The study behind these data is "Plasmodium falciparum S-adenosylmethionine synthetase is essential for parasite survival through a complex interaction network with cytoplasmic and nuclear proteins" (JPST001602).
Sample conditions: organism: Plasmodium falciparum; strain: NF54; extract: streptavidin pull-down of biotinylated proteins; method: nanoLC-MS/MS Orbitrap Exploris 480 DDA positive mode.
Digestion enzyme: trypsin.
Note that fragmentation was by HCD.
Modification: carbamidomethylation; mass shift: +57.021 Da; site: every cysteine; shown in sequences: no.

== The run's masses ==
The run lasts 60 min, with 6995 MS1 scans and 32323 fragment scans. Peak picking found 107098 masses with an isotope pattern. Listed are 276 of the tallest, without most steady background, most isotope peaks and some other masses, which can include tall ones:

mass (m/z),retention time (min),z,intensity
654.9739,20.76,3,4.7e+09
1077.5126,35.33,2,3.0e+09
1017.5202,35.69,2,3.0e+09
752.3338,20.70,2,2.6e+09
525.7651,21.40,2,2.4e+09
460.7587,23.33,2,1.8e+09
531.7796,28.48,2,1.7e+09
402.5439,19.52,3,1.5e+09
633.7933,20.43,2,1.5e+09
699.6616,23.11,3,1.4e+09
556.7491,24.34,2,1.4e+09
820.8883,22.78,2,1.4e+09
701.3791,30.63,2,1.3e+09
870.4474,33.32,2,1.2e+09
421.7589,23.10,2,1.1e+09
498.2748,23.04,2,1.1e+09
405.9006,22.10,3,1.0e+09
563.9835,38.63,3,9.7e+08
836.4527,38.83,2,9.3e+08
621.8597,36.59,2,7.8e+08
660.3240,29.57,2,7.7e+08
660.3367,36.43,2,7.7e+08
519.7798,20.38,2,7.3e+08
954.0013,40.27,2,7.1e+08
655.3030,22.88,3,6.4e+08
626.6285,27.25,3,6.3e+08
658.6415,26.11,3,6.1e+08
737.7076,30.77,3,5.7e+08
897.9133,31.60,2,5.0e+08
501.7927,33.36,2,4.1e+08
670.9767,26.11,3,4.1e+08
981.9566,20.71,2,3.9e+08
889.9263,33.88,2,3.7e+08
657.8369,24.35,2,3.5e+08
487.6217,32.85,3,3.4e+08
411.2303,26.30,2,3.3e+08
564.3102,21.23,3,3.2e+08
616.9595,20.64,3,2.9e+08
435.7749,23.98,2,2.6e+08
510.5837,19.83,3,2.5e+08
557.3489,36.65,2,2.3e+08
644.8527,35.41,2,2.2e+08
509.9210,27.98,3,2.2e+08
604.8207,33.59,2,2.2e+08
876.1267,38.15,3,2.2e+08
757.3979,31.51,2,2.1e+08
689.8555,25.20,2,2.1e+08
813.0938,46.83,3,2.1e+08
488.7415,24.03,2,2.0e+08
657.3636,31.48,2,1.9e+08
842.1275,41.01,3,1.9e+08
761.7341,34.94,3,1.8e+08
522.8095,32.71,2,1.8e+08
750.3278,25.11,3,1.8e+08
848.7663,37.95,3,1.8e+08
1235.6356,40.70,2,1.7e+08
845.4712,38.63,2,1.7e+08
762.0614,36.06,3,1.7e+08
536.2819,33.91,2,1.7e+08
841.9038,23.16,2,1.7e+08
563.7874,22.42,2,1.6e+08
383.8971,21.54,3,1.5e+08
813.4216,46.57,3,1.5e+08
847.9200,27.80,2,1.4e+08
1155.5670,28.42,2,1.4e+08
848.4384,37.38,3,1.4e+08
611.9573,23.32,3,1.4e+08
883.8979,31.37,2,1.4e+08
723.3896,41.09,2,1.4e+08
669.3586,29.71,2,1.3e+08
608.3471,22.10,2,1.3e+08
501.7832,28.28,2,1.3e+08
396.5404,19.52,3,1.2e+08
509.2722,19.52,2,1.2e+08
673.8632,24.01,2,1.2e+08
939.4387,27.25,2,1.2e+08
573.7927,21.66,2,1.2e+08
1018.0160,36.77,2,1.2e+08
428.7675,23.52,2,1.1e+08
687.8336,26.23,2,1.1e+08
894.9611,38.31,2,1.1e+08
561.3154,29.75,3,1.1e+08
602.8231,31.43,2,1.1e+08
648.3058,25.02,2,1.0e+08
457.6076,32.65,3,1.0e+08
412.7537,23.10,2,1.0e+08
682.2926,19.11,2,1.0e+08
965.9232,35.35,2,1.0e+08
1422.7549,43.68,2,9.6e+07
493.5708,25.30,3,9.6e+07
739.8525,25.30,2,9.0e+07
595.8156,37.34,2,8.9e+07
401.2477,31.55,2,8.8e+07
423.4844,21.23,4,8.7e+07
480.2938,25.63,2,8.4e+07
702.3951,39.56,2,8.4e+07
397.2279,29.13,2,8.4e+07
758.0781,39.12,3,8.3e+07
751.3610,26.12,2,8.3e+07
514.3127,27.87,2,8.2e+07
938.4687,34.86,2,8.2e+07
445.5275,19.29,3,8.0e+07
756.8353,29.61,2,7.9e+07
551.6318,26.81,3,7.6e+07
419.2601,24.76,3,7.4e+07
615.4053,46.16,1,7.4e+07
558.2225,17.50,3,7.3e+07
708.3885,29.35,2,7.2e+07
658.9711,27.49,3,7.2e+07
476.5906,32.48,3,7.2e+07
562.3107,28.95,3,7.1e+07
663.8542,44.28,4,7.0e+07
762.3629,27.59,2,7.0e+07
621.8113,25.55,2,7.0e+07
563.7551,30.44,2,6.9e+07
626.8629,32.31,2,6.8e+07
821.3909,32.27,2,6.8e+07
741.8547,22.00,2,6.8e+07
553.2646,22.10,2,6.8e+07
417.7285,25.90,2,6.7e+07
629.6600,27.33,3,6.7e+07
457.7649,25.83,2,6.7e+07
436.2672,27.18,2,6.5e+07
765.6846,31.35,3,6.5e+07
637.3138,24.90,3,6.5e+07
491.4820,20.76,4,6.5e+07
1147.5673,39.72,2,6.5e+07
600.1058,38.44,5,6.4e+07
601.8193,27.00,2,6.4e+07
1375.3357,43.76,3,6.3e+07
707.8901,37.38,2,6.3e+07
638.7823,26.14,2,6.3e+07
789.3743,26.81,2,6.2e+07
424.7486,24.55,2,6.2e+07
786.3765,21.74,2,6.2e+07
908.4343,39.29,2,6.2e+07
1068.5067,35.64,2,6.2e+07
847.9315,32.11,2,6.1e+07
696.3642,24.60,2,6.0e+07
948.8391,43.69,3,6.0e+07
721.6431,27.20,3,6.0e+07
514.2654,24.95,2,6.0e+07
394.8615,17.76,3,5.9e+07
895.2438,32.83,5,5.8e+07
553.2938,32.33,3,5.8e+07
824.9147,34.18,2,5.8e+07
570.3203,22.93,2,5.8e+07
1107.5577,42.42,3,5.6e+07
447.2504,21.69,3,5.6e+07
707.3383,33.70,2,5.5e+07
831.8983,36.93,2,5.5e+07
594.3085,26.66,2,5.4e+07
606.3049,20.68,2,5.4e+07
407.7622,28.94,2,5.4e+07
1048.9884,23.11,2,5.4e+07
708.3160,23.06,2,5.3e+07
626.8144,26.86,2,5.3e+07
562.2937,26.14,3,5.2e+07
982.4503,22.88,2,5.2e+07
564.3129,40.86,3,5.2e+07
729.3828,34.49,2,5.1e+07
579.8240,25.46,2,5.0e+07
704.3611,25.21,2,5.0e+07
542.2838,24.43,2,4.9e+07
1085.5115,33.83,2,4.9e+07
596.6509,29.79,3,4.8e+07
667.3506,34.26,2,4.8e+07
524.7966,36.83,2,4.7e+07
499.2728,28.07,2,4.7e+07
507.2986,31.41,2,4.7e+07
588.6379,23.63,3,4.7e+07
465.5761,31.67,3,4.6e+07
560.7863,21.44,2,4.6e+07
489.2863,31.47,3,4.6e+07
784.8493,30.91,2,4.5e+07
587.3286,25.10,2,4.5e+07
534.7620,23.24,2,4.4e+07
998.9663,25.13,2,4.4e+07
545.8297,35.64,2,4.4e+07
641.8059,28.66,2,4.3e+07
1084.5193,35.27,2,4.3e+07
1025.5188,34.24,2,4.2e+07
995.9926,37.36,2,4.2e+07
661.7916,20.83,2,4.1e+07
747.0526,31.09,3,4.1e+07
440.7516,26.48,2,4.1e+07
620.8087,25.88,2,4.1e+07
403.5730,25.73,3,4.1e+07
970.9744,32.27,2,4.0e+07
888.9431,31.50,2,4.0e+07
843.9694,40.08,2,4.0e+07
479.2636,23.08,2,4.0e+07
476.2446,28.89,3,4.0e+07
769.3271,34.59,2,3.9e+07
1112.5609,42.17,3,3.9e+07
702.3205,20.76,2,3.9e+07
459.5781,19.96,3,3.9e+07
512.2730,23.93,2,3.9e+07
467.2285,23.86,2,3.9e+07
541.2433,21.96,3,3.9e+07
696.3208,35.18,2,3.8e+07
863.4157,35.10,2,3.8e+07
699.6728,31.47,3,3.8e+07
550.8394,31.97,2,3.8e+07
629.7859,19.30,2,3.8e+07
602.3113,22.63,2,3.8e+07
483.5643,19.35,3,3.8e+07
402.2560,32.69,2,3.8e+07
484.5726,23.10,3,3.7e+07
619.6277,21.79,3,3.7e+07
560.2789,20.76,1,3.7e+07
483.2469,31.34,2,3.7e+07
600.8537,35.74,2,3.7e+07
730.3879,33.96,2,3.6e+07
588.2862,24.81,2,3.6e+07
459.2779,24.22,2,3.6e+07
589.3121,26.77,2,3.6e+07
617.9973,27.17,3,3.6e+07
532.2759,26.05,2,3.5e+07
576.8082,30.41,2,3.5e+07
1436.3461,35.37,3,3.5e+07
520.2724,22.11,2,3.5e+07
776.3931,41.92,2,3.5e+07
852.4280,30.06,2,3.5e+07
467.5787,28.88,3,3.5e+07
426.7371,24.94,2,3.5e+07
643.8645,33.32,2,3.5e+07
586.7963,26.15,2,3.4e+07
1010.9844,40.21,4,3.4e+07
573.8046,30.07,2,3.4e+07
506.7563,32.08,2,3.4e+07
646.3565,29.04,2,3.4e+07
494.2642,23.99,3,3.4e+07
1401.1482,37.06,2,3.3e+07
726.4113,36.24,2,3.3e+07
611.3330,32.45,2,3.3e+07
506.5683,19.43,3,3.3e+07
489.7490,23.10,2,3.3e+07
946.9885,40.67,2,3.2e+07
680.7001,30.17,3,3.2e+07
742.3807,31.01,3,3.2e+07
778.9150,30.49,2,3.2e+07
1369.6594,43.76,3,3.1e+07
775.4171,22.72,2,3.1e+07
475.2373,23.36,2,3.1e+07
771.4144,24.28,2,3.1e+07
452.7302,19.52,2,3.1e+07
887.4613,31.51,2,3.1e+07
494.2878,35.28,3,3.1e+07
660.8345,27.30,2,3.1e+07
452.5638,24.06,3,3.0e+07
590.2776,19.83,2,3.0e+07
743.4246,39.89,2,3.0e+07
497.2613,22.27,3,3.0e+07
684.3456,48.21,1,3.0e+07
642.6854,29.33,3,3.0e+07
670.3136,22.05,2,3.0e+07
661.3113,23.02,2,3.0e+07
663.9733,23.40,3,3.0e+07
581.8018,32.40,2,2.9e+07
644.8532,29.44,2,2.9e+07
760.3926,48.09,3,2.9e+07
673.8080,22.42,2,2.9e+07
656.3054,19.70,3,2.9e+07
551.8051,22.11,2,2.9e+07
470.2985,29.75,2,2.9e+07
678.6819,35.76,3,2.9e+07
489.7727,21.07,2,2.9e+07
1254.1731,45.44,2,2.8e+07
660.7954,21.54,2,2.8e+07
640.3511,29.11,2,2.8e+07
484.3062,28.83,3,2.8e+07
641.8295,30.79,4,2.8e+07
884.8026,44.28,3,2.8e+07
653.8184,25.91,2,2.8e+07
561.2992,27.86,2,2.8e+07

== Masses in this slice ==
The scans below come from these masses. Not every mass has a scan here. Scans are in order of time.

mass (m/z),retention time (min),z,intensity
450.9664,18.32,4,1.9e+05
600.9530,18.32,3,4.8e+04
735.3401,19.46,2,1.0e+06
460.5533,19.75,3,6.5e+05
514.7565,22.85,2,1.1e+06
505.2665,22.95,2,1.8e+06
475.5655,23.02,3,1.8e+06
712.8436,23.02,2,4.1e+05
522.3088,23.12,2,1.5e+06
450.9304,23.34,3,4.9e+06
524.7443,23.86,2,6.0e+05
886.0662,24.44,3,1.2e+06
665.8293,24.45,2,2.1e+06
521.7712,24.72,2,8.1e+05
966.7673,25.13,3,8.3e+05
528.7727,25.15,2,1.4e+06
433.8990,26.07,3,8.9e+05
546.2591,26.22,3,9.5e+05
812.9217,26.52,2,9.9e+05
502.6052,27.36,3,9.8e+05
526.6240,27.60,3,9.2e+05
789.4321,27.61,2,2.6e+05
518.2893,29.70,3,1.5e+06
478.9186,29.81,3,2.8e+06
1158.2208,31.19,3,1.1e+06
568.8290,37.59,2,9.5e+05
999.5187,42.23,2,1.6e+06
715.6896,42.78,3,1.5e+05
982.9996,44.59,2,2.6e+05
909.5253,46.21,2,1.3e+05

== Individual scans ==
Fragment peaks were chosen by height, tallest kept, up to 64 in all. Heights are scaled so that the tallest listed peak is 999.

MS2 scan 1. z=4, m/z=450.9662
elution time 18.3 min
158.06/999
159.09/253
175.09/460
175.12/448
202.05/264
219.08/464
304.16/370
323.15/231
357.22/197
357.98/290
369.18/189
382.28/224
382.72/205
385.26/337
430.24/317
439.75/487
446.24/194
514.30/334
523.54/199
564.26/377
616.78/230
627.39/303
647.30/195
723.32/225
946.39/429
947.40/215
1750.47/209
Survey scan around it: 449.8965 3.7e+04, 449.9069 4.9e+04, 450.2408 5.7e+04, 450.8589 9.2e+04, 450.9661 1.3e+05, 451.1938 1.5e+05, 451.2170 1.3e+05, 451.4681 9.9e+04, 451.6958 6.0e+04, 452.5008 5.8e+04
Assignment: IKDPDASKPEDWDER [probable, 90%]
Peaks accounted for:
y1+ 175.12
y7+ 946.39
y2+ 304.16
Imm-W 159.09
y10++ 616.78
b3+ 357.22

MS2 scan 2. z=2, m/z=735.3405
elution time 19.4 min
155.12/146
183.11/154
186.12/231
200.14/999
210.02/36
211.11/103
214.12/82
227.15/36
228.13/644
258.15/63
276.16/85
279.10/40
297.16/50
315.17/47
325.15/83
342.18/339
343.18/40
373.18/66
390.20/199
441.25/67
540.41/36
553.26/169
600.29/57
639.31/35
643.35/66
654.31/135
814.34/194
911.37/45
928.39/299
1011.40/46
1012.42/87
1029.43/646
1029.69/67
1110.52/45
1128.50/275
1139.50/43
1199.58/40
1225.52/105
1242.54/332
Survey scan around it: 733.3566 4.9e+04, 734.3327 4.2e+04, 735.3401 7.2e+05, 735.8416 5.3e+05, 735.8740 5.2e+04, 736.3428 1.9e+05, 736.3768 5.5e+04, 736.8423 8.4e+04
Assignment: NLNVTNCTYNEK [secure, 99%]
Peaks accounted for:
a2+ 200.14
y8+ 1029.43
b2+ 228.13
b3+ 342.18
y10+ 1242.54
y7+ 928.39
y9+ 1128.50
NV-CO internal 186.12
y3+ 390.20
y6+ 814.34
y4+ 553.26
y5+ 654.31
y10-NH3+ 1225.52
b2-NH3+ 211.11
y8-NH3+ 1012.42
y2+ 276.16
b3-NH3+ 325.15
NV internal 214.12
b4+ 441.25
y3-NH3+ 373.18
y2-H2O+ 258.15
NVT-H2O internal 297.16
NVT internal 315.17
y7-NH3+ 911.37
b6-NH3+ 639.31

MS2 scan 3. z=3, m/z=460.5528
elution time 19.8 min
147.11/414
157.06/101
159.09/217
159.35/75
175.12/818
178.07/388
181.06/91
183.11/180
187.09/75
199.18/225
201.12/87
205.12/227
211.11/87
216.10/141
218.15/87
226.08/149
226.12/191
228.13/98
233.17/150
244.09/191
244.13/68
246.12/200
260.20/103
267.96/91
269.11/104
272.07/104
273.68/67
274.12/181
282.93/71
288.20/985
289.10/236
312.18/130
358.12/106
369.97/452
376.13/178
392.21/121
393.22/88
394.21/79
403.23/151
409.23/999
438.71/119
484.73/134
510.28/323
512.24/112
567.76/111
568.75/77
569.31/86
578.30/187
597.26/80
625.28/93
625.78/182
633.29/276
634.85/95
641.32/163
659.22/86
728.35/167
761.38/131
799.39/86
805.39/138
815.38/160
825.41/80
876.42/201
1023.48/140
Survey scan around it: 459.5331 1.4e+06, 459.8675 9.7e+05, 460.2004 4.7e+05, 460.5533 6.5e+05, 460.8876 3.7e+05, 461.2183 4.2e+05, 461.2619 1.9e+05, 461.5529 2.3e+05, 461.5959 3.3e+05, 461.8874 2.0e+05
Assignment: LNEFDKDDDIR [secure, 99%]
Peaks accounted for:
y2+ 288.20
y1+ 175.12
y5+ 633.29
y7+ 876.42
y3+ 403.23
y8+ 1023.48
y6+ 761.38
y7++ 438.71
y8++ 512.24
y9-H2O++ 567.76
b2+ 228.13
y10-NH3++ 625.28
b2-NH3+ 211.11
Another precursor seems to contribute: CQSWSSMTPHR, charge 3, m/z 459.53; its peaks: b2+ 289.10, y2+ 312.18, b3+ 376.13, y3+ 409.23, y4+ 510.28, y5+ 641.32, y6+ 728.35, y7+ 815.38

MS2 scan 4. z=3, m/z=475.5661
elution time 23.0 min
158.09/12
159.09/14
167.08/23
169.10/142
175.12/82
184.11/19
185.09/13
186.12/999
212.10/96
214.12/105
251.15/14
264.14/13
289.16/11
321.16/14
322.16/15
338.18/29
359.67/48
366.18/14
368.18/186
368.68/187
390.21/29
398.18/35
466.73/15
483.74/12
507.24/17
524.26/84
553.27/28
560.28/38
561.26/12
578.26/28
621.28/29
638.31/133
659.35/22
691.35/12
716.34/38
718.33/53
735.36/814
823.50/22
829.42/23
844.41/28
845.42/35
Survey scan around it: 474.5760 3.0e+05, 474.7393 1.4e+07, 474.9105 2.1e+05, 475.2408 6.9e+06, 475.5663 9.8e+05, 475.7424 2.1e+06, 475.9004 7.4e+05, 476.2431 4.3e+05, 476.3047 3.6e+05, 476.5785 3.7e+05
Assignment: ETDLHIYYTNR [probable, 90%]
Peaks accounted for:
y1+ 175.12
y5+ 716.34
y3+ 390.21
b5-H2O+ 578.26
y4+ 553.27
y6+ 829.42
b6-H2O+ 691.35
y1-NH3+ 158.09
y7++ 483.74
y2+ 289.16

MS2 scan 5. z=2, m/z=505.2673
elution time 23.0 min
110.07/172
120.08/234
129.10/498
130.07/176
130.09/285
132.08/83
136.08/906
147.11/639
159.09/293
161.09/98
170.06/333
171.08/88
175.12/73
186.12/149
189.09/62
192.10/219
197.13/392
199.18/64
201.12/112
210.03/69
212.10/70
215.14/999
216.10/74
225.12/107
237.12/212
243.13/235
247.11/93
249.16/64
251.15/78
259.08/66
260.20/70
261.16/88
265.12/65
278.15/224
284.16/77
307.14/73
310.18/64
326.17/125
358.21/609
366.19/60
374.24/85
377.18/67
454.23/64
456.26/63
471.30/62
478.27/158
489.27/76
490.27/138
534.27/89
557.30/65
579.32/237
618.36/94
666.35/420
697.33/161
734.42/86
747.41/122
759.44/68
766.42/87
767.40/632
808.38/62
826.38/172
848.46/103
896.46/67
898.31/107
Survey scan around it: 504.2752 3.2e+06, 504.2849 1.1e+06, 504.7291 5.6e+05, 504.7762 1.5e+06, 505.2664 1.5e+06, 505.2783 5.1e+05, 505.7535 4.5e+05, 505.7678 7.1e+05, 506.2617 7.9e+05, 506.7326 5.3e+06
Assignment: ELTSTSLMK [secure, 99%]
Peaks accounted for:
a2+ 215.14
y1+ 147.11
y7+ 767.40
y1-H2O+ 129.10
y6+ 666.35
y1-NH3+ 130.09
y5+ 579.32
b2+ 243.13
y2+ 278.15
y4+ 478.27
b3-H2O+ 326.17
b2-H2O+ 225.12

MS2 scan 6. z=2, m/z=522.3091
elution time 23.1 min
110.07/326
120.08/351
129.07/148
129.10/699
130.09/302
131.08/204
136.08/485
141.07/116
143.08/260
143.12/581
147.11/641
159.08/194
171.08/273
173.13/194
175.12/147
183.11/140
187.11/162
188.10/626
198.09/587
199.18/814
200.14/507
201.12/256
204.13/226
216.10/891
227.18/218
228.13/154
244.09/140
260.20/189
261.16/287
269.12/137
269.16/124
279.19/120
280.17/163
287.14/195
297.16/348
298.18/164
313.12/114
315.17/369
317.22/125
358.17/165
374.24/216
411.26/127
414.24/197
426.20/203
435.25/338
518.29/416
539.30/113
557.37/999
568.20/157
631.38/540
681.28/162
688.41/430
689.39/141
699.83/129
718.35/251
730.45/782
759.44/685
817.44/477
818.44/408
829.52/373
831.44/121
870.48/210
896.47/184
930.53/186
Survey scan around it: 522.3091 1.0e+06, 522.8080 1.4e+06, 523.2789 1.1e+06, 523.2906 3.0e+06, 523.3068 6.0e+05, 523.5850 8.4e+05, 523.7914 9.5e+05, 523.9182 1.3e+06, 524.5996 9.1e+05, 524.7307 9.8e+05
Assignment: IIDQSIINK [secure, 98%]
Peaks accounted for:
a2+ 199.18
y1-H2O+ 129.10
y1+ 147.11
y7+ 817.44
y1-NH3+ 130.09
y2+ 261.16
b2+ 227.18
y3+ 374.24
y8+ 930.53
Another precursor seems to contribute: ASQAMPTVIK, charge 2, m/z 523.29; its peaks: b2+ 159.08, y2+ 260.20, b3+ 287.14, b4+ 358.17, y5+ 557.37, y6+ 688.41, y7+ 759.44

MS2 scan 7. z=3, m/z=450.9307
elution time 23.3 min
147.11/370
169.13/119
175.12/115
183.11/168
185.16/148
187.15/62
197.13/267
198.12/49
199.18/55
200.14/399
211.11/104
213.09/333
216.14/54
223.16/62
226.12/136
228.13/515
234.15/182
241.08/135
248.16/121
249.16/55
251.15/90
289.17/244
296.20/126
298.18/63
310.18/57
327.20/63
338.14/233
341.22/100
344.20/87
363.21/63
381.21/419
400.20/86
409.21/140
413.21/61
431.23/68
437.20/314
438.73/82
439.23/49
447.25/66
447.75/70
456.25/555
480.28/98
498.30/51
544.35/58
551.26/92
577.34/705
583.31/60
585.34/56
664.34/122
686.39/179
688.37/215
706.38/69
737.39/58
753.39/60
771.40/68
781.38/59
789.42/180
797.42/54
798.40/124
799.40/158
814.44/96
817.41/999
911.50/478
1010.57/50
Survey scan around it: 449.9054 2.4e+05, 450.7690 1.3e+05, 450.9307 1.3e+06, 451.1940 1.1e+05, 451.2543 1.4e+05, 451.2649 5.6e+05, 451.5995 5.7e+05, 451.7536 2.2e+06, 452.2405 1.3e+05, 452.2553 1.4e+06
Assignment: INIVPQTSHITK [secure, 99%]
Peaks accounted for:
y8++ 456.25
b2+ 228.13
y8+ 911.50
a2+ 200.14
y1+ 147.11
y6+ 686.39
PQTSHI internal 664.34
y2+ 248.16
b2-NH3+ 211.11
b3+ 341.22
y7+ 814.44
PQTSH internal 551.26
y8-H2O++ iso1 447.75
y8-H2O++ 447.25
NIV internal 327.20
y5+ 585.34
y7-NH3+ 797.42
y4+ 498.30
y9+ 1010.57
TSHI internal 439.23

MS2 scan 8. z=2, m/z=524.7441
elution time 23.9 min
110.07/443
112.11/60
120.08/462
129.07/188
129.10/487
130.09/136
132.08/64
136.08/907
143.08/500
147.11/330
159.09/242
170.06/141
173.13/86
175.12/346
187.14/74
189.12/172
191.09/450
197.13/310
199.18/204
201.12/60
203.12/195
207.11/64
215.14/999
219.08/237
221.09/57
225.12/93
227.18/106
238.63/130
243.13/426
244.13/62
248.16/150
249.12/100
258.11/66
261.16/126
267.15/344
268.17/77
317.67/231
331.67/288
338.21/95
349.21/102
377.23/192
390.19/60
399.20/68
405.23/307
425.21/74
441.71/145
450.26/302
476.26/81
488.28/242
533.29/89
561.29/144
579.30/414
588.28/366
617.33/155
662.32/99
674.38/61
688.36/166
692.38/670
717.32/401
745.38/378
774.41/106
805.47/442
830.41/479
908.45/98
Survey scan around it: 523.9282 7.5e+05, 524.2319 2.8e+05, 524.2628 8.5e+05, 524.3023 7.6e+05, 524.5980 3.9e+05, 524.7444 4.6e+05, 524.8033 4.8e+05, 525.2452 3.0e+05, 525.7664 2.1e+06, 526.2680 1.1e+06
Assignment: SMLEYYSR [secure, 99%]
Peaks accounted for:
Imm-Y 136.08
y6+ 830.41
a2+ 191.09
y5+ 717.32
y4+ 588.28
y1+ 175.12
b2+ 219.08
y3+ 425.21

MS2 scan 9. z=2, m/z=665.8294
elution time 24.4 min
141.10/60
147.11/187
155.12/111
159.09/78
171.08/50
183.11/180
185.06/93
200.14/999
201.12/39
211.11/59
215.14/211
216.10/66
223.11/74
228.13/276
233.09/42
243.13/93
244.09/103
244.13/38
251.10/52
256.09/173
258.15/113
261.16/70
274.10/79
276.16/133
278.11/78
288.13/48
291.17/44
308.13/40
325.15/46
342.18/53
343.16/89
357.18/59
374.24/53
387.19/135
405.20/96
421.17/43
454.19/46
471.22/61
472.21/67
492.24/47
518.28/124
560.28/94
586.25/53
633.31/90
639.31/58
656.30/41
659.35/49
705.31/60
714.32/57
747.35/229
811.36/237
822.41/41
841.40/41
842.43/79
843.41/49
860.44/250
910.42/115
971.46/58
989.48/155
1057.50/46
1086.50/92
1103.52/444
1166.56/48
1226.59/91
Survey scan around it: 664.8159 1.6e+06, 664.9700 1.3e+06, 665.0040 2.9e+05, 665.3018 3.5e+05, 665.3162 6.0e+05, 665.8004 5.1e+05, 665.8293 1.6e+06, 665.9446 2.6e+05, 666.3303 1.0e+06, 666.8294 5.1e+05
Assignment: NLNELNDIEEK [secure, 99%]
Peaks accounted for:
a2+ 200.14
y9+ 1103.52
b2+ 228.13
y7+ 860.44
y6+ 747.35
EL-CO internal 215.14
y1+ 147.11
y8+ 989.48
y3-H2O+ 387.19
y2+ 276.16
y4+ 518.28
y2-H2O+ 258.15
NE internal 244.09
y3+ 405.20
EL internal 243.13
y9-NH3+ 1086.50
y5+ 633.31
y7-H2O+ 842.43
ELND internal 472.21
NE-CO internal 216.10
b4+ 471.22
b2-NH3+ 211.11
LNE internal 357.18
y8-H2O+ 971.46
b3+ 342.18
y7-NH3+ 843.41
b4-NH3+ 454.19
b3-NH3+ 325.15
Another precursor seems to contribute: DSAFVGDFNSGSK, charge 2, m/z 665.80; its peaks: b3+ 274.10, y3+ 291.17, b4+ 421.17, y6+ 639.31, y8+ 811.36, y10+ 1057.50

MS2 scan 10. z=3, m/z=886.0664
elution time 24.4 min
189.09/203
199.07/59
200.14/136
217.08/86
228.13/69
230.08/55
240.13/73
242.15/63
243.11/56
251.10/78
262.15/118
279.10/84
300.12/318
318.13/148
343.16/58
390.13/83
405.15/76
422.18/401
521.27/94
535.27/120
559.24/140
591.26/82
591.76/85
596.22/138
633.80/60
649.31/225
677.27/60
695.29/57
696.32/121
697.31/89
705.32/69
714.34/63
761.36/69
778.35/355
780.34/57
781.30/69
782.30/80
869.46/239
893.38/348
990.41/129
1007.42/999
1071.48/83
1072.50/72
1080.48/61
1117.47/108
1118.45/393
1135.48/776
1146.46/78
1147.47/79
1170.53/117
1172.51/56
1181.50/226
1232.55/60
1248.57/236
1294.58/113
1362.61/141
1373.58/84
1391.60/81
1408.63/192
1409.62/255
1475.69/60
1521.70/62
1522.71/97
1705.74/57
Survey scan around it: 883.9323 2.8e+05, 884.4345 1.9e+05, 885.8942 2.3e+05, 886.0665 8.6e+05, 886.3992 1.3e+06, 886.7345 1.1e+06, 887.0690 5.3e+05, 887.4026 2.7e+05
Assignment: TSEYDVEKNDLNIQNDENICSR [secure, 99%]
Peaks accounted for:
y8+ 1007.42
y9+ 1135.48
y3+ 422.18
y9-NH3+ 1118.45
y6+ 778.35
y7+ 893.38
b3-H2O+ 300.12
y10+ 1248.57
b10+ 1181.50
y5+ 649.31
b2+ 189.09
b12+ 1408.63
b3+ 318.13
y11+ 1362.61
y9-H2O++ 559.24
b5+ 596.22
LN-CO internal 200.14
y8-NH3+ 990.41
y4+ 535.27
y2+ 262.15
b11+ 1294.58
y9-H2O+ 1117.47
b13+ iso1 1522.71
SE internal 217.08
b10++ iso1 591.76
YD internal 279.10
b10++ 591.26
b12-NH3+ 1391.60
YD-CO internal 251.10
y3-NH3+ 405.15
LN internal 228.13
b13++ 761.36
IQ internal 242.15
b13+ 1521.70
b6-H2O+ 677.27
y12+ 1475.69
b21-H2O++ 1232.55
SE-H2O internal 199.07
NDL internal 343.16
b6+ 695.29
QN internal 243.11
ND internal 230.08

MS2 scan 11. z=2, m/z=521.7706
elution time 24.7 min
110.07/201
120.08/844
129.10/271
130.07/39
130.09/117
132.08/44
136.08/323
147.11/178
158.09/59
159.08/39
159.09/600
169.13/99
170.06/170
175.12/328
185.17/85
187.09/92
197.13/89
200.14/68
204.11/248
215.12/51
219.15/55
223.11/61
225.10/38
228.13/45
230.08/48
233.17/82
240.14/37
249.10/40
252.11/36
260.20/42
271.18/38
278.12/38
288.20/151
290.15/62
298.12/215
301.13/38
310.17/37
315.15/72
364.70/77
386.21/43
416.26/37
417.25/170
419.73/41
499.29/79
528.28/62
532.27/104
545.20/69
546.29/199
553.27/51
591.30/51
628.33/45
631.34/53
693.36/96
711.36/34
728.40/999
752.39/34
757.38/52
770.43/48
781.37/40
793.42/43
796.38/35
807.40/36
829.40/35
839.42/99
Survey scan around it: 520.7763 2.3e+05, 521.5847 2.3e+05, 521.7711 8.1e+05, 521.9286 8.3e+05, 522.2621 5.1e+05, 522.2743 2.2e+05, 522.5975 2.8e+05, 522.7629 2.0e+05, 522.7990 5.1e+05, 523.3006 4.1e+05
Assignment: WQPVIEDR [secure, 99%]
Peaks accounted for:
y6+ 728.40
Imm-W 159.09
y1+ 175.12
b2-NH3+ 298.12
y4+ 532.27
y7-NH3+ 839.42
y6++ 364.70
b2+ 315.15
y2+ 290.15
y1-NH3+ 158.09
y5+ 631.34
y7-H2O++ 419.73
y6-NH3+ 711.36
Another precursor seems to contribute: KQELEENFEELR, charge 3, m/z 521.93; its peaks: y2+ 288.20, y3+ 417.25, b4+ 499.29, y4+ 546.29, b5+ 628.33, y5+ 693.36, b6+ 757.38, y6+ 807.40

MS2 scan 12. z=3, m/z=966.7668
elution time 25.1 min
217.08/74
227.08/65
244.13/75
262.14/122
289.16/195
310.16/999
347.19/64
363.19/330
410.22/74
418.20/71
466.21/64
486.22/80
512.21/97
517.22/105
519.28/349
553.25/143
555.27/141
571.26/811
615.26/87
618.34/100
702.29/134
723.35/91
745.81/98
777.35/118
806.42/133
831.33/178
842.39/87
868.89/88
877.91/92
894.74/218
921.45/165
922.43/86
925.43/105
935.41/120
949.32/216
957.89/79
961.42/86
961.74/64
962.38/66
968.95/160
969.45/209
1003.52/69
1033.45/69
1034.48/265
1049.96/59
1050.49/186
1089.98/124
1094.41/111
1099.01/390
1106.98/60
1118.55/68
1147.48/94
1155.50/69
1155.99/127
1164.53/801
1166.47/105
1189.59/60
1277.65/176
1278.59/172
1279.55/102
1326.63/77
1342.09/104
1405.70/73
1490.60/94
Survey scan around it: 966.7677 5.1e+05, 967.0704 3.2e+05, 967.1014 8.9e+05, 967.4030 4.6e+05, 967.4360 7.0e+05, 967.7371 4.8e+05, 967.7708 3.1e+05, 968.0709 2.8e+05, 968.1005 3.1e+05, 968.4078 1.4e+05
Assignment: SEK(bio)MEMSNNTDKINEDSTVGVTDK [probable, 90%]
Peaks accounted for:
b3+ 571.26
y11+ 1164.53
y20++ 1099.01
y5+ 519.28
y3+ 363.19
y19++ 1034.48
y22+++ 894.74
y18++ iso1 969.45
y10+ 1050.49
b5+ 831.33
y12+ 1277.65
y9+ 921.45
y18++ 968.95
b3-H2O+ 553.25
b4+ 702.29
y8+ 806.42
y21-NH3++ 1155.99
y20-H2O++ 1089.98
y2+ 262.14
y17++ 925.43
y6+ 618.34
EK(bio)M internal 615.26
K(bio)M internal 486.22
y2-H2O+ 244.13
b2+ 217.08
y13+ 1405.70
y10-NH3+ 1033.45
y21-H2O++ 1155.50
b6+ 962.38

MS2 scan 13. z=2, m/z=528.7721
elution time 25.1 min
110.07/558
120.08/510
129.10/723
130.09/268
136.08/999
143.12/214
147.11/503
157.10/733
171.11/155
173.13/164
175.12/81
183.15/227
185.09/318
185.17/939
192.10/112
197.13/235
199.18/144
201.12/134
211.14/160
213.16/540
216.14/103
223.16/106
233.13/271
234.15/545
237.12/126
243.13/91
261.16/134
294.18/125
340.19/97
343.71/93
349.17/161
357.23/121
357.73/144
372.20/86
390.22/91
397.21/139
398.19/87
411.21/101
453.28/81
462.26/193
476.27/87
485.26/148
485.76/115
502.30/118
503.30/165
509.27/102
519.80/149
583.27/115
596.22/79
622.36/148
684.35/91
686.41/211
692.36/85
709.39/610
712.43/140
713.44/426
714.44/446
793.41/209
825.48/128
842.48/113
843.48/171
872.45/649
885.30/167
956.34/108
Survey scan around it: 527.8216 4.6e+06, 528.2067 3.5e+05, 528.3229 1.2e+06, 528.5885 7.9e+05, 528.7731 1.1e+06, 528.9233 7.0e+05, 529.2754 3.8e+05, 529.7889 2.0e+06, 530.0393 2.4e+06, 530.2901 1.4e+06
Assignment: SPYSLNTFK [secure, 99%]
Peaks accounted for:
Imm-Y 136.08
a2+ 157.10
y1-H2O+ 129.10
y7+ 872.45
y6+ 709.39
Imm-F 120.08
y1+ 147.11
b2+ 185.09
y1-NH3+ 130.09
y5+ 622.36
y2+ 294.18
y4+ 509.27
y6-NH3+ 692.36

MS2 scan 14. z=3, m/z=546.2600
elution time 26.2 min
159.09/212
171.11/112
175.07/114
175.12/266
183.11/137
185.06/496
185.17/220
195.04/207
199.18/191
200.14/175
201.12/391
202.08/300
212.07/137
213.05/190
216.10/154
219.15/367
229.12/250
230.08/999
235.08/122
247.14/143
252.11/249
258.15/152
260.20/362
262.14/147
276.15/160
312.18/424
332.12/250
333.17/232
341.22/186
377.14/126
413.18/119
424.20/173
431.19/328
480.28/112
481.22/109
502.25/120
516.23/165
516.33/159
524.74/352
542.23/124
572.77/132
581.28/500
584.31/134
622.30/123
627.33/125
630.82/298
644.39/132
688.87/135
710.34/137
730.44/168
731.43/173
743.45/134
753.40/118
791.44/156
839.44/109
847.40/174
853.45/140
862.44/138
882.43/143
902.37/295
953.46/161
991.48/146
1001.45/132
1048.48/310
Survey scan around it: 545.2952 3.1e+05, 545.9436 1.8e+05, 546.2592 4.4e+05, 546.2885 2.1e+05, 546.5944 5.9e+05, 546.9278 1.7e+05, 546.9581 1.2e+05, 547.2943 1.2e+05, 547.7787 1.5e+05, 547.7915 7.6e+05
Assignment: DNFVLSNHDDGYIK [secure, 99%]
Peaks accounted for:
b2+ 230.08
y10++ 581.28
y2+ 260.20
y9++ 524.74
y9+ 1048.48
a2+ 202.08
y11++ 630.82
b2-NH3+ 213.05
y7+ 847.40
y7++ 424.20
y9-NH3++ 516.23
y6+ 710.34
b2-H2O+ 212.07
y10-NH3++ 572.77
b3+ 377.14
y11-NH3++ 622.30
y4+ 480.28
y8++ 481.22

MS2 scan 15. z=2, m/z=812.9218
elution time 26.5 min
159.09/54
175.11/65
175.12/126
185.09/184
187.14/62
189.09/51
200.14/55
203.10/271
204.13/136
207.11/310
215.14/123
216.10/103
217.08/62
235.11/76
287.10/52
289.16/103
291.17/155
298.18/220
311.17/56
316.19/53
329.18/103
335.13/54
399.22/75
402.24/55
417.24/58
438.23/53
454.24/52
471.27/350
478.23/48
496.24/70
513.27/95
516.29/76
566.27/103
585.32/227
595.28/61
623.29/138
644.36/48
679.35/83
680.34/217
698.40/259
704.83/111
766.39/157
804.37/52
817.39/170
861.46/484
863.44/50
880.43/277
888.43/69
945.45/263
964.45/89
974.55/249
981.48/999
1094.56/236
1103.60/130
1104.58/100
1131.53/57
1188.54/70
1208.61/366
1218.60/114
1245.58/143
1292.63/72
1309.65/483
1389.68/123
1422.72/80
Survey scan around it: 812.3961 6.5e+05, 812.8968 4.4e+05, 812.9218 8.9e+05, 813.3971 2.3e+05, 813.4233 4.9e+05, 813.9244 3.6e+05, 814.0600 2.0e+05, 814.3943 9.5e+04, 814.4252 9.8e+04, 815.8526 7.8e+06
Assignment: TTITNITNSYNINR [secure, 99%]
Peaks accounted for:
y8+ 981.48
y11+ 1309.65
y10+ 1208.61
y7+ 880.43
b2+ 203.10
y9+ 1094.56
b3-H2O+ 298.18
b2-H2O+ 185.09
y6+ 766.39
y1+ 175.12
TI internal 215.14
TN internal 216.10
y2+ 289.16
ITN internal 329.18
b5-H2O+ 513.27
y8-NH3+ 964.45
y5+ 679.35
y4+ 516.29
b4-H2O+ 399.22
y11-NH3+ 1292.63
TI-CO internal 187.14
b4+ 417.24
ITN-H2O internal 311.17
y3+ 402.24
b3+ 316.19
SYNI internal 478.23
b6+ 644.36

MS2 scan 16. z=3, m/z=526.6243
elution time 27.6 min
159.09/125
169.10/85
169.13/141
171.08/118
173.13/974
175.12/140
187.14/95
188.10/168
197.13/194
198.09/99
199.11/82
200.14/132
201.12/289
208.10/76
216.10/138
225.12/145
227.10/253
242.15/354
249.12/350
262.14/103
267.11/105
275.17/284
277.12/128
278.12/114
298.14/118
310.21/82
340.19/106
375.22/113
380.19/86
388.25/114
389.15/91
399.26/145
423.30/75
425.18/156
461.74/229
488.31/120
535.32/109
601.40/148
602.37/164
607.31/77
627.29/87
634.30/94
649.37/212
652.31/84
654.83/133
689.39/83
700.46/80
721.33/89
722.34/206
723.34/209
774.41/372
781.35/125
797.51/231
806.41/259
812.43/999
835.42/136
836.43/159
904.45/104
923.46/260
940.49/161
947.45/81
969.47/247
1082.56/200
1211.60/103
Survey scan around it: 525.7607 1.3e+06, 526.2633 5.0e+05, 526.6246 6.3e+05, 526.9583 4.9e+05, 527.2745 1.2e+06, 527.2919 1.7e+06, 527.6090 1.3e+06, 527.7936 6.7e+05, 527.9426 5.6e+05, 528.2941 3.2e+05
Assignment: EHIGSQEPVILIDK [probable, 90%]
Peaks accounted for:
y7+ 797.51
y5+ 601.40
y7++ 399.26
b7+ 781.35
y4+ 488.31
y3+ 375.22
b2+ 267.11
y2+ 262.14
b6-H2O+ 634.30
b3+ 380.19
b6+ 652.31
y6+ 700.46
Another precursor seems to contribute: LQYNFIGAK, charge 2, m/z 527.29; its peaks: b2+ 242.15, y3+ 275.17, y5+ 535.32, y6+ 649.37, y7+ 812.43, b7+ 836.43, y8+ 940.49

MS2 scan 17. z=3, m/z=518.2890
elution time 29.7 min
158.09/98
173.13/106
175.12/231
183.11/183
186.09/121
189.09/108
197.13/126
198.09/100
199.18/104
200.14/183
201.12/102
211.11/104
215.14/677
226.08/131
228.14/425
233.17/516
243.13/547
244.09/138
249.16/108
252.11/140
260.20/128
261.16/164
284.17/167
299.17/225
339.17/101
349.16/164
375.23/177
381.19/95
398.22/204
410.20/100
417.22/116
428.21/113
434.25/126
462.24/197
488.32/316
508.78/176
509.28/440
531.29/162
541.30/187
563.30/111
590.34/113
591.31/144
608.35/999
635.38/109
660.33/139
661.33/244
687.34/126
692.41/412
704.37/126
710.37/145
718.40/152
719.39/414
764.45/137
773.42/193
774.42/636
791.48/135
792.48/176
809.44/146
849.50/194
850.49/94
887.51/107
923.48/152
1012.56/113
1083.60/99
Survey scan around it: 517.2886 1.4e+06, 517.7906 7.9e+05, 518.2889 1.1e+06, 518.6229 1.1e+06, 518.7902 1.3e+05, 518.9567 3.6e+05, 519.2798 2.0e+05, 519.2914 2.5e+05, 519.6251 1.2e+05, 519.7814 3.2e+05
Assignment: LELNAYIQPINHK [secure, 99%]
Peaks accounted for:
y5+ 608.35
a2+ 215.14
b2+ 243.13
y6-NH3+ 719.39
LNA internal 299.17
y3+ 398.22
y7+ 849.50
b5+ 541.30
y2+ 284.17
b6-NH3+ 687.34
b6+ 704.37
y8+ 1012.56
ELNA internal 428.21
y9+ 1083.60
y3-NH3+ 381.19

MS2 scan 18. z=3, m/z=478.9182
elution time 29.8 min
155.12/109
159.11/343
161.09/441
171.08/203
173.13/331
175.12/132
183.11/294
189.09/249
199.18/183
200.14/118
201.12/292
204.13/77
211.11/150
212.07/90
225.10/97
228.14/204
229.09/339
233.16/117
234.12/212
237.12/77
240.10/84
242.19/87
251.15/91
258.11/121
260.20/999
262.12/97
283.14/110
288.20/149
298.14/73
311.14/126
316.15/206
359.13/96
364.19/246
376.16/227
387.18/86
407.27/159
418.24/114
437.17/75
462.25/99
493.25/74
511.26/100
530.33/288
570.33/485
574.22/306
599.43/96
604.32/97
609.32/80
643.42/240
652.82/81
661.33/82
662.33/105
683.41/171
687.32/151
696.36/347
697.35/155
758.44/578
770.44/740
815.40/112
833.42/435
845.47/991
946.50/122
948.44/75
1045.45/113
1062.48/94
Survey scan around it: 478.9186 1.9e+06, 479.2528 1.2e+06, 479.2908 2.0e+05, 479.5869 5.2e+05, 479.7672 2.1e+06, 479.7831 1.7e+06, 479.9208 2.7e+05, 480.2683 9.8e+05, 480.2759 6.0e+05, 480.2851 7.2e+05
Assignment: LNNFIHSFSDIK [secure, 99%]
Peaks accounted for:
y2+ 260.20
y7+ 833.42
y6+ 696.36
NNF internal 376.16
b2+ 228.14
b2-NH3+ 211.11
y8+ 946.50
a2+ 200.14
y7-H2O+ 815.40
y4+ 462.25
y2-H2O+ 242.19
y11++ 661.33
y11-NH3++ 652.82
y5+ 609.32
SFSD internal 437.17
Another precursor seems to contribute: ISDIIELR, charge 2, m/z 479.78; its peaks: y1+ 175.12, b2+ 201.12, y2+ 288.20, b3+ 316.15, y4+ 530.33, y6+ 758.44, y7+ 845.47

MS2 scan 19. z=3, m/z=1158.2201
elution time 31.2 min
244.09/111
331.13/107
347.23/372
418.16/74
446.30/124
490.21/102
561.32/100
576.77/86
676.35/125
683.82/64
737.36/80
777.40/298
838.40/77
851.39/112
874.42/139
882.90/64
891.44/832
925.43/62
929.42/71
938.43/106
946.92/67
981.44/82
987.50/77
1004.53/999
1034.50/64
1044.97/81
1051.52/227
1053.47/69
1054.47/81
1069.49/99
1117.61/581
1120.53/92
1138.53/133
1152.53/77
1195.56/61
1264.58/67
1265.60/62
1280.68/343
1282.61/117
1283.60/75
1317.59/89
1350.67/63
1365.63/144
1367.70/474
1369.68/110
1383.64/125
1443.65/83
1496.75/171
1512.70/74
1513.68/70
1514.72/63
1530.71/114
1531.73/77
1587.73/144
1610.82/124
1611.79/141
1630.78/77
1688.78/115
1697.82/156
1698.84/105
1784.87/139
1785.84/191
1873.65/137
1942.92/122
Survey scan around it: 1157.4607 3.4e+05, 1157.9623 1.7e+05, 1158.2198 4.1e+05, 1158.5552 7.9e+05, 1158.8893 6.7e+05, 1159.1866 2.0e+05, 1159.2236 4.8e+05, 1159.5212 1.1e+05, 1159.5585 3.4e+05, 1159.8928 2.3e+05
Assignment: VNPSTTHNSLSGSTFGTSSNESYIINTDDVSLK [secure, 99%]
Peaks accounted for:
y9+ 1004.53
y8+ 891.44
y10+ 1117.61
y12+ 1367.70
y3+ 347.23
y11+ 1280.68
y7+ 777.40
b10+ 1051.52
y13+ 1496.75
y15+ 1697.82
b14-H2O+ 1365.63
b16+ 1587.73
y16+ 1784.87
y8-NH3+ 874.42
b11+ 1138.53
b14+ 1383.64
y6+ 676.35
y4+ 446.30
y14+ 1610.82
y18+ 1942.92
b13+ 1282.61
b17+ 1688.78
b15+ 1530.71
b8+ 851.39
NE internal 244.09
SNE internal 331.13
b9+ 938.43
y5+ 561.32
b11-H2O+ 1120.53
b21-NH3++ 1044.97
b7+ 737.36
y9-NH3+ 987.50
precursor-NH3+++ 1152.53
SSNE internal 418.16
b15-H2O+ 1512.70
b15-NH3+ 1513.68
b21++ 1053.47
b13-H2O+ 1264.58
b10-NH3+ 1034.50
b14-NH3++ 683.82
y12-NH3+ 1350.67
b12+ 1195.56

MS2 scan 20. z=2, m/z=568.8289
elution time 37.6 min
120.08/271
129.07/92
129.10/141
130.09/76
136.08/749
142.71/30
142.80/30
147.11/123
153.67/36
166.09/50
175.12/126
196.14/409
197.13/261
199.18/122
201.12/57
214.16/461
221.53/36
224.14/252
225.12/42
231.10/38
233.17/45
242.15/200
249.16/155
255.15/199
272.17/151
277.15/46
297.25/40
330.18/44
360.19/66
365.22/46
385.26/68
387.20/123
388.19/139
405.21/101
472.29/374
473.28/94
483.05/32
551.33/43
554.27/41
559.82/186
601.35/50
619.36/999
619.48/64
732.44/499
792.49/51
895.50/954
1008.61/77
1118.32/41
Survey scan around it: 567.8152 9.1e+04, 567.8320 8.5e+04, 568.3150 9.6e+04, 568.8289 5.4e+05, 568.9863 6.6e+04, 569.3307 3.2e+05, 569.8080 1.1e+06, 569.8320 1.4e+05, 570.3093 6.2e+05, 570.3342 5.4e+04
Assignment: QLYIFSLPR [secure, 99%]
Peaks accounted for:
y5+ 619.36
y7+ 895.50
Imm-Y 136.08
y6+ 732.44
a2+ 214.16
y4+ 472.29
Imm-F 120.08
b2-H2O+ 224.14
b2+ 242.15
y2-NH3+ 255.15
precursor-H2O++ 559.82
LY-CO internal 249.16
y2+ 272.17
b3-NH3+ 388.19
y1+ 175.12
b3-H2O+ 387.20
b3+ 405.21
y3+ 385.26
SL internal 201.12
y5-H2O+ 601.35
LY internal 277.15
b2-NH3+ 225.12

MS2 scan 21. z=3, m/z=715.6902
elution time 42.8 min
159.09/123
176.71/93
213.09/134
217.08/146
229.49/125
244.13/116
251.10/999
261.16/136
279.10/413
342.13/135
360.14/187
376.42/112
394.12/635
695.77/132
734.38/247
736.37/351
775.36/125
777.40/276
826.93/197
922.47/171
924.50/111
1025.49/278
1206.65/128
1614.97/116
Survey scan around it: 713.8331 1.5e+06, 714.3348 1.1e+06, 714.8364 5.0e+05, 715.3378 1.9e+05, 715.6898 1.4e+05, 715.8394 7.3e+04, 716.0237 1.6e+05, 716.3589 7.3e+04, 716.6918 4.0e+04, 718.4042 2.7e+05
Assignment: DYDVVSSIIQHLDNVDANK [probable, 90%]
Peaks accounted for:
a2+ 251.10
b3+ 394.12
b2+ 279.10
y9+ 1025.49
y14++ 777.40
y15++ 826.93
y2+ 261.16
y7+ 775.36
y2-NH3+ 244.13

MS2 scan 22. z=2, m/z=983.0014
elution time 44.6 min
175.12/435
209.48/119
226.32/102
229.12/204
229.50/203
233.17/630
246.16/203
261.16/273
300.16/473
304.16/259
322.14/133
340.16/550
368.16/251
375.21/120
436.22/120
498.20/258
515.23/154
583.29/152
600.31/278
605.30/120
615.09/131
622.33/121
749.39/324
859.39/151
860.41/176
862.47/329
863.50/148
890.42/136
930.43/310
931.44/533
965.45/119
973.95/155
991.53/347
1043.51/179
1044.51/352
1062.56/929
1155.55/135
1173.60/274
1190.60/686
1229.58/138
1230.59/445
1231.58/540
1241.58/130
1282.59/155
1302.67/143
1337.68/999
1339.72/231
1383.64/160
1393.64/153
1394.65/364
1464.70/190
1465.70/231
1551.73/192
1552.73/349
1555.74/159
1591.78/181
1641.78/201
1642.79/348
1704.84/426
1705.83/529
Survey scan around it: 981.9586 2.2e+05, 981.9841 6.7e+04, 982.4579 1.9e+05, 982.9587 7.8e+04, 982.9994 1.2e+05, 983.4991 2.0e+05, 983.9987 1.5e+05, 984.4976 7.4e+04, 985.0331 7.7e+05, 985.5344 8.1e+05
Assignment: not identified

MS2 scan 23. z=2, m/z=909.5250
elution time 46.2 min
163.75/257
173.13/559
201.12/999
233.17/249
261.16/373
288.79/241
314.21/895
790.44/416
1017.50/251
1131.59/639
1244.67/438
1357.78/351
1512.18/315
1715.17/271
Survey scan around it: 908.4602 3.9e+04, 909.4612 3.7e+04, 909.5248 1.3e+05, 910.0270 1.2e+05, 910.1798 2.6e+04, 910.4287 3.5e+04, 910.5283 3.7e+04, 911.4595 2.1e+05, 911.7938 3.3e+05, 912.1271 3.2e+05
Assignment: TVLFLLNNIEQTIATK [probable, 90%]
Peaks accounted for:
b2+ 201.12
b3+ 314.21
y10+ 1131.59
a2+ 173.13
y11+ 1244.67
y7+ 790.44
LF internal 261.16
y12+ 1357.78
LF-CO internal 233.17

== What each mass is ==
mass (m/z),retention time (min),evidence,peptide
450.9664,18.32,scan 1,IKDPDASKPEDWDER
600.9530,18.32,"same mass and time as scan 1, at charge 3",IKDPDASKPEDWDER
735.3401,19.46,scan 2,NLNVTNCTYNEK
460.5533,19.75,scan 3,LNEFDKDDDIR
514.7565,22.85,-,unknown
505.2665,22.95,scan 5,ELTSTSLMK
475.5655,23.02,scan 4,ETDLHIYYTNR
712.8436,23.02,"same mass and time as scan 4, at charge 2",ETDLHIYYTNR
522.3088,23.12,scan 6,IIDQSIINK
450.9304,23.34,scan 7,INIVPQTSHITK
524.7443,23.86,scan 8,SMLEYYSR
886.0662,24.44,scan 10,TSEYDVEKNDLNIQNDENICSR
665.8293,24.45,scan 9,NLNELNDIEEK
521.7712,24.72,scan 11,WQPVIEDR
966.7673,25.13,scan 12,SEK(bio)MEMSNNTDKINEDSTVGVTDK
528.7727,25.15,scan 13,SPYSLNTFK
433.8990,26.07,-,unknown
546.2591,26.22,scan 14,DNFVLSNHDDGYIK
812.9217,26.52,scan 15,TTITNITNSYNINR
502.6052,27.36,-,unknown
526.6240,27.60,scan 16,EHIGSQEPVILIDK
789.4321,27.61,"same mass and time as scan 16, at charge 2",EHIGSQEPVILIDK
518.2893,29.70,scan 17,LELNAYIQPINHK
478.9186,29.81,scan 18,LNNFIHSFSDIK
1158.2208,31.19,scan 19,VNPSTTHNSLSGSTFGTSSNESYIINTDDVSLK
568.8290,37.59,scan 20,QLYIFSLPR
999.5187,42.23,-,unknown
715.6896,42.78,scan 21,DYDVVSSIIQHLDNVDANK
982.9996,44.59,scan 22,unknown
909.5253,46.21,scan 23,TVLFLLNNIEQTIATK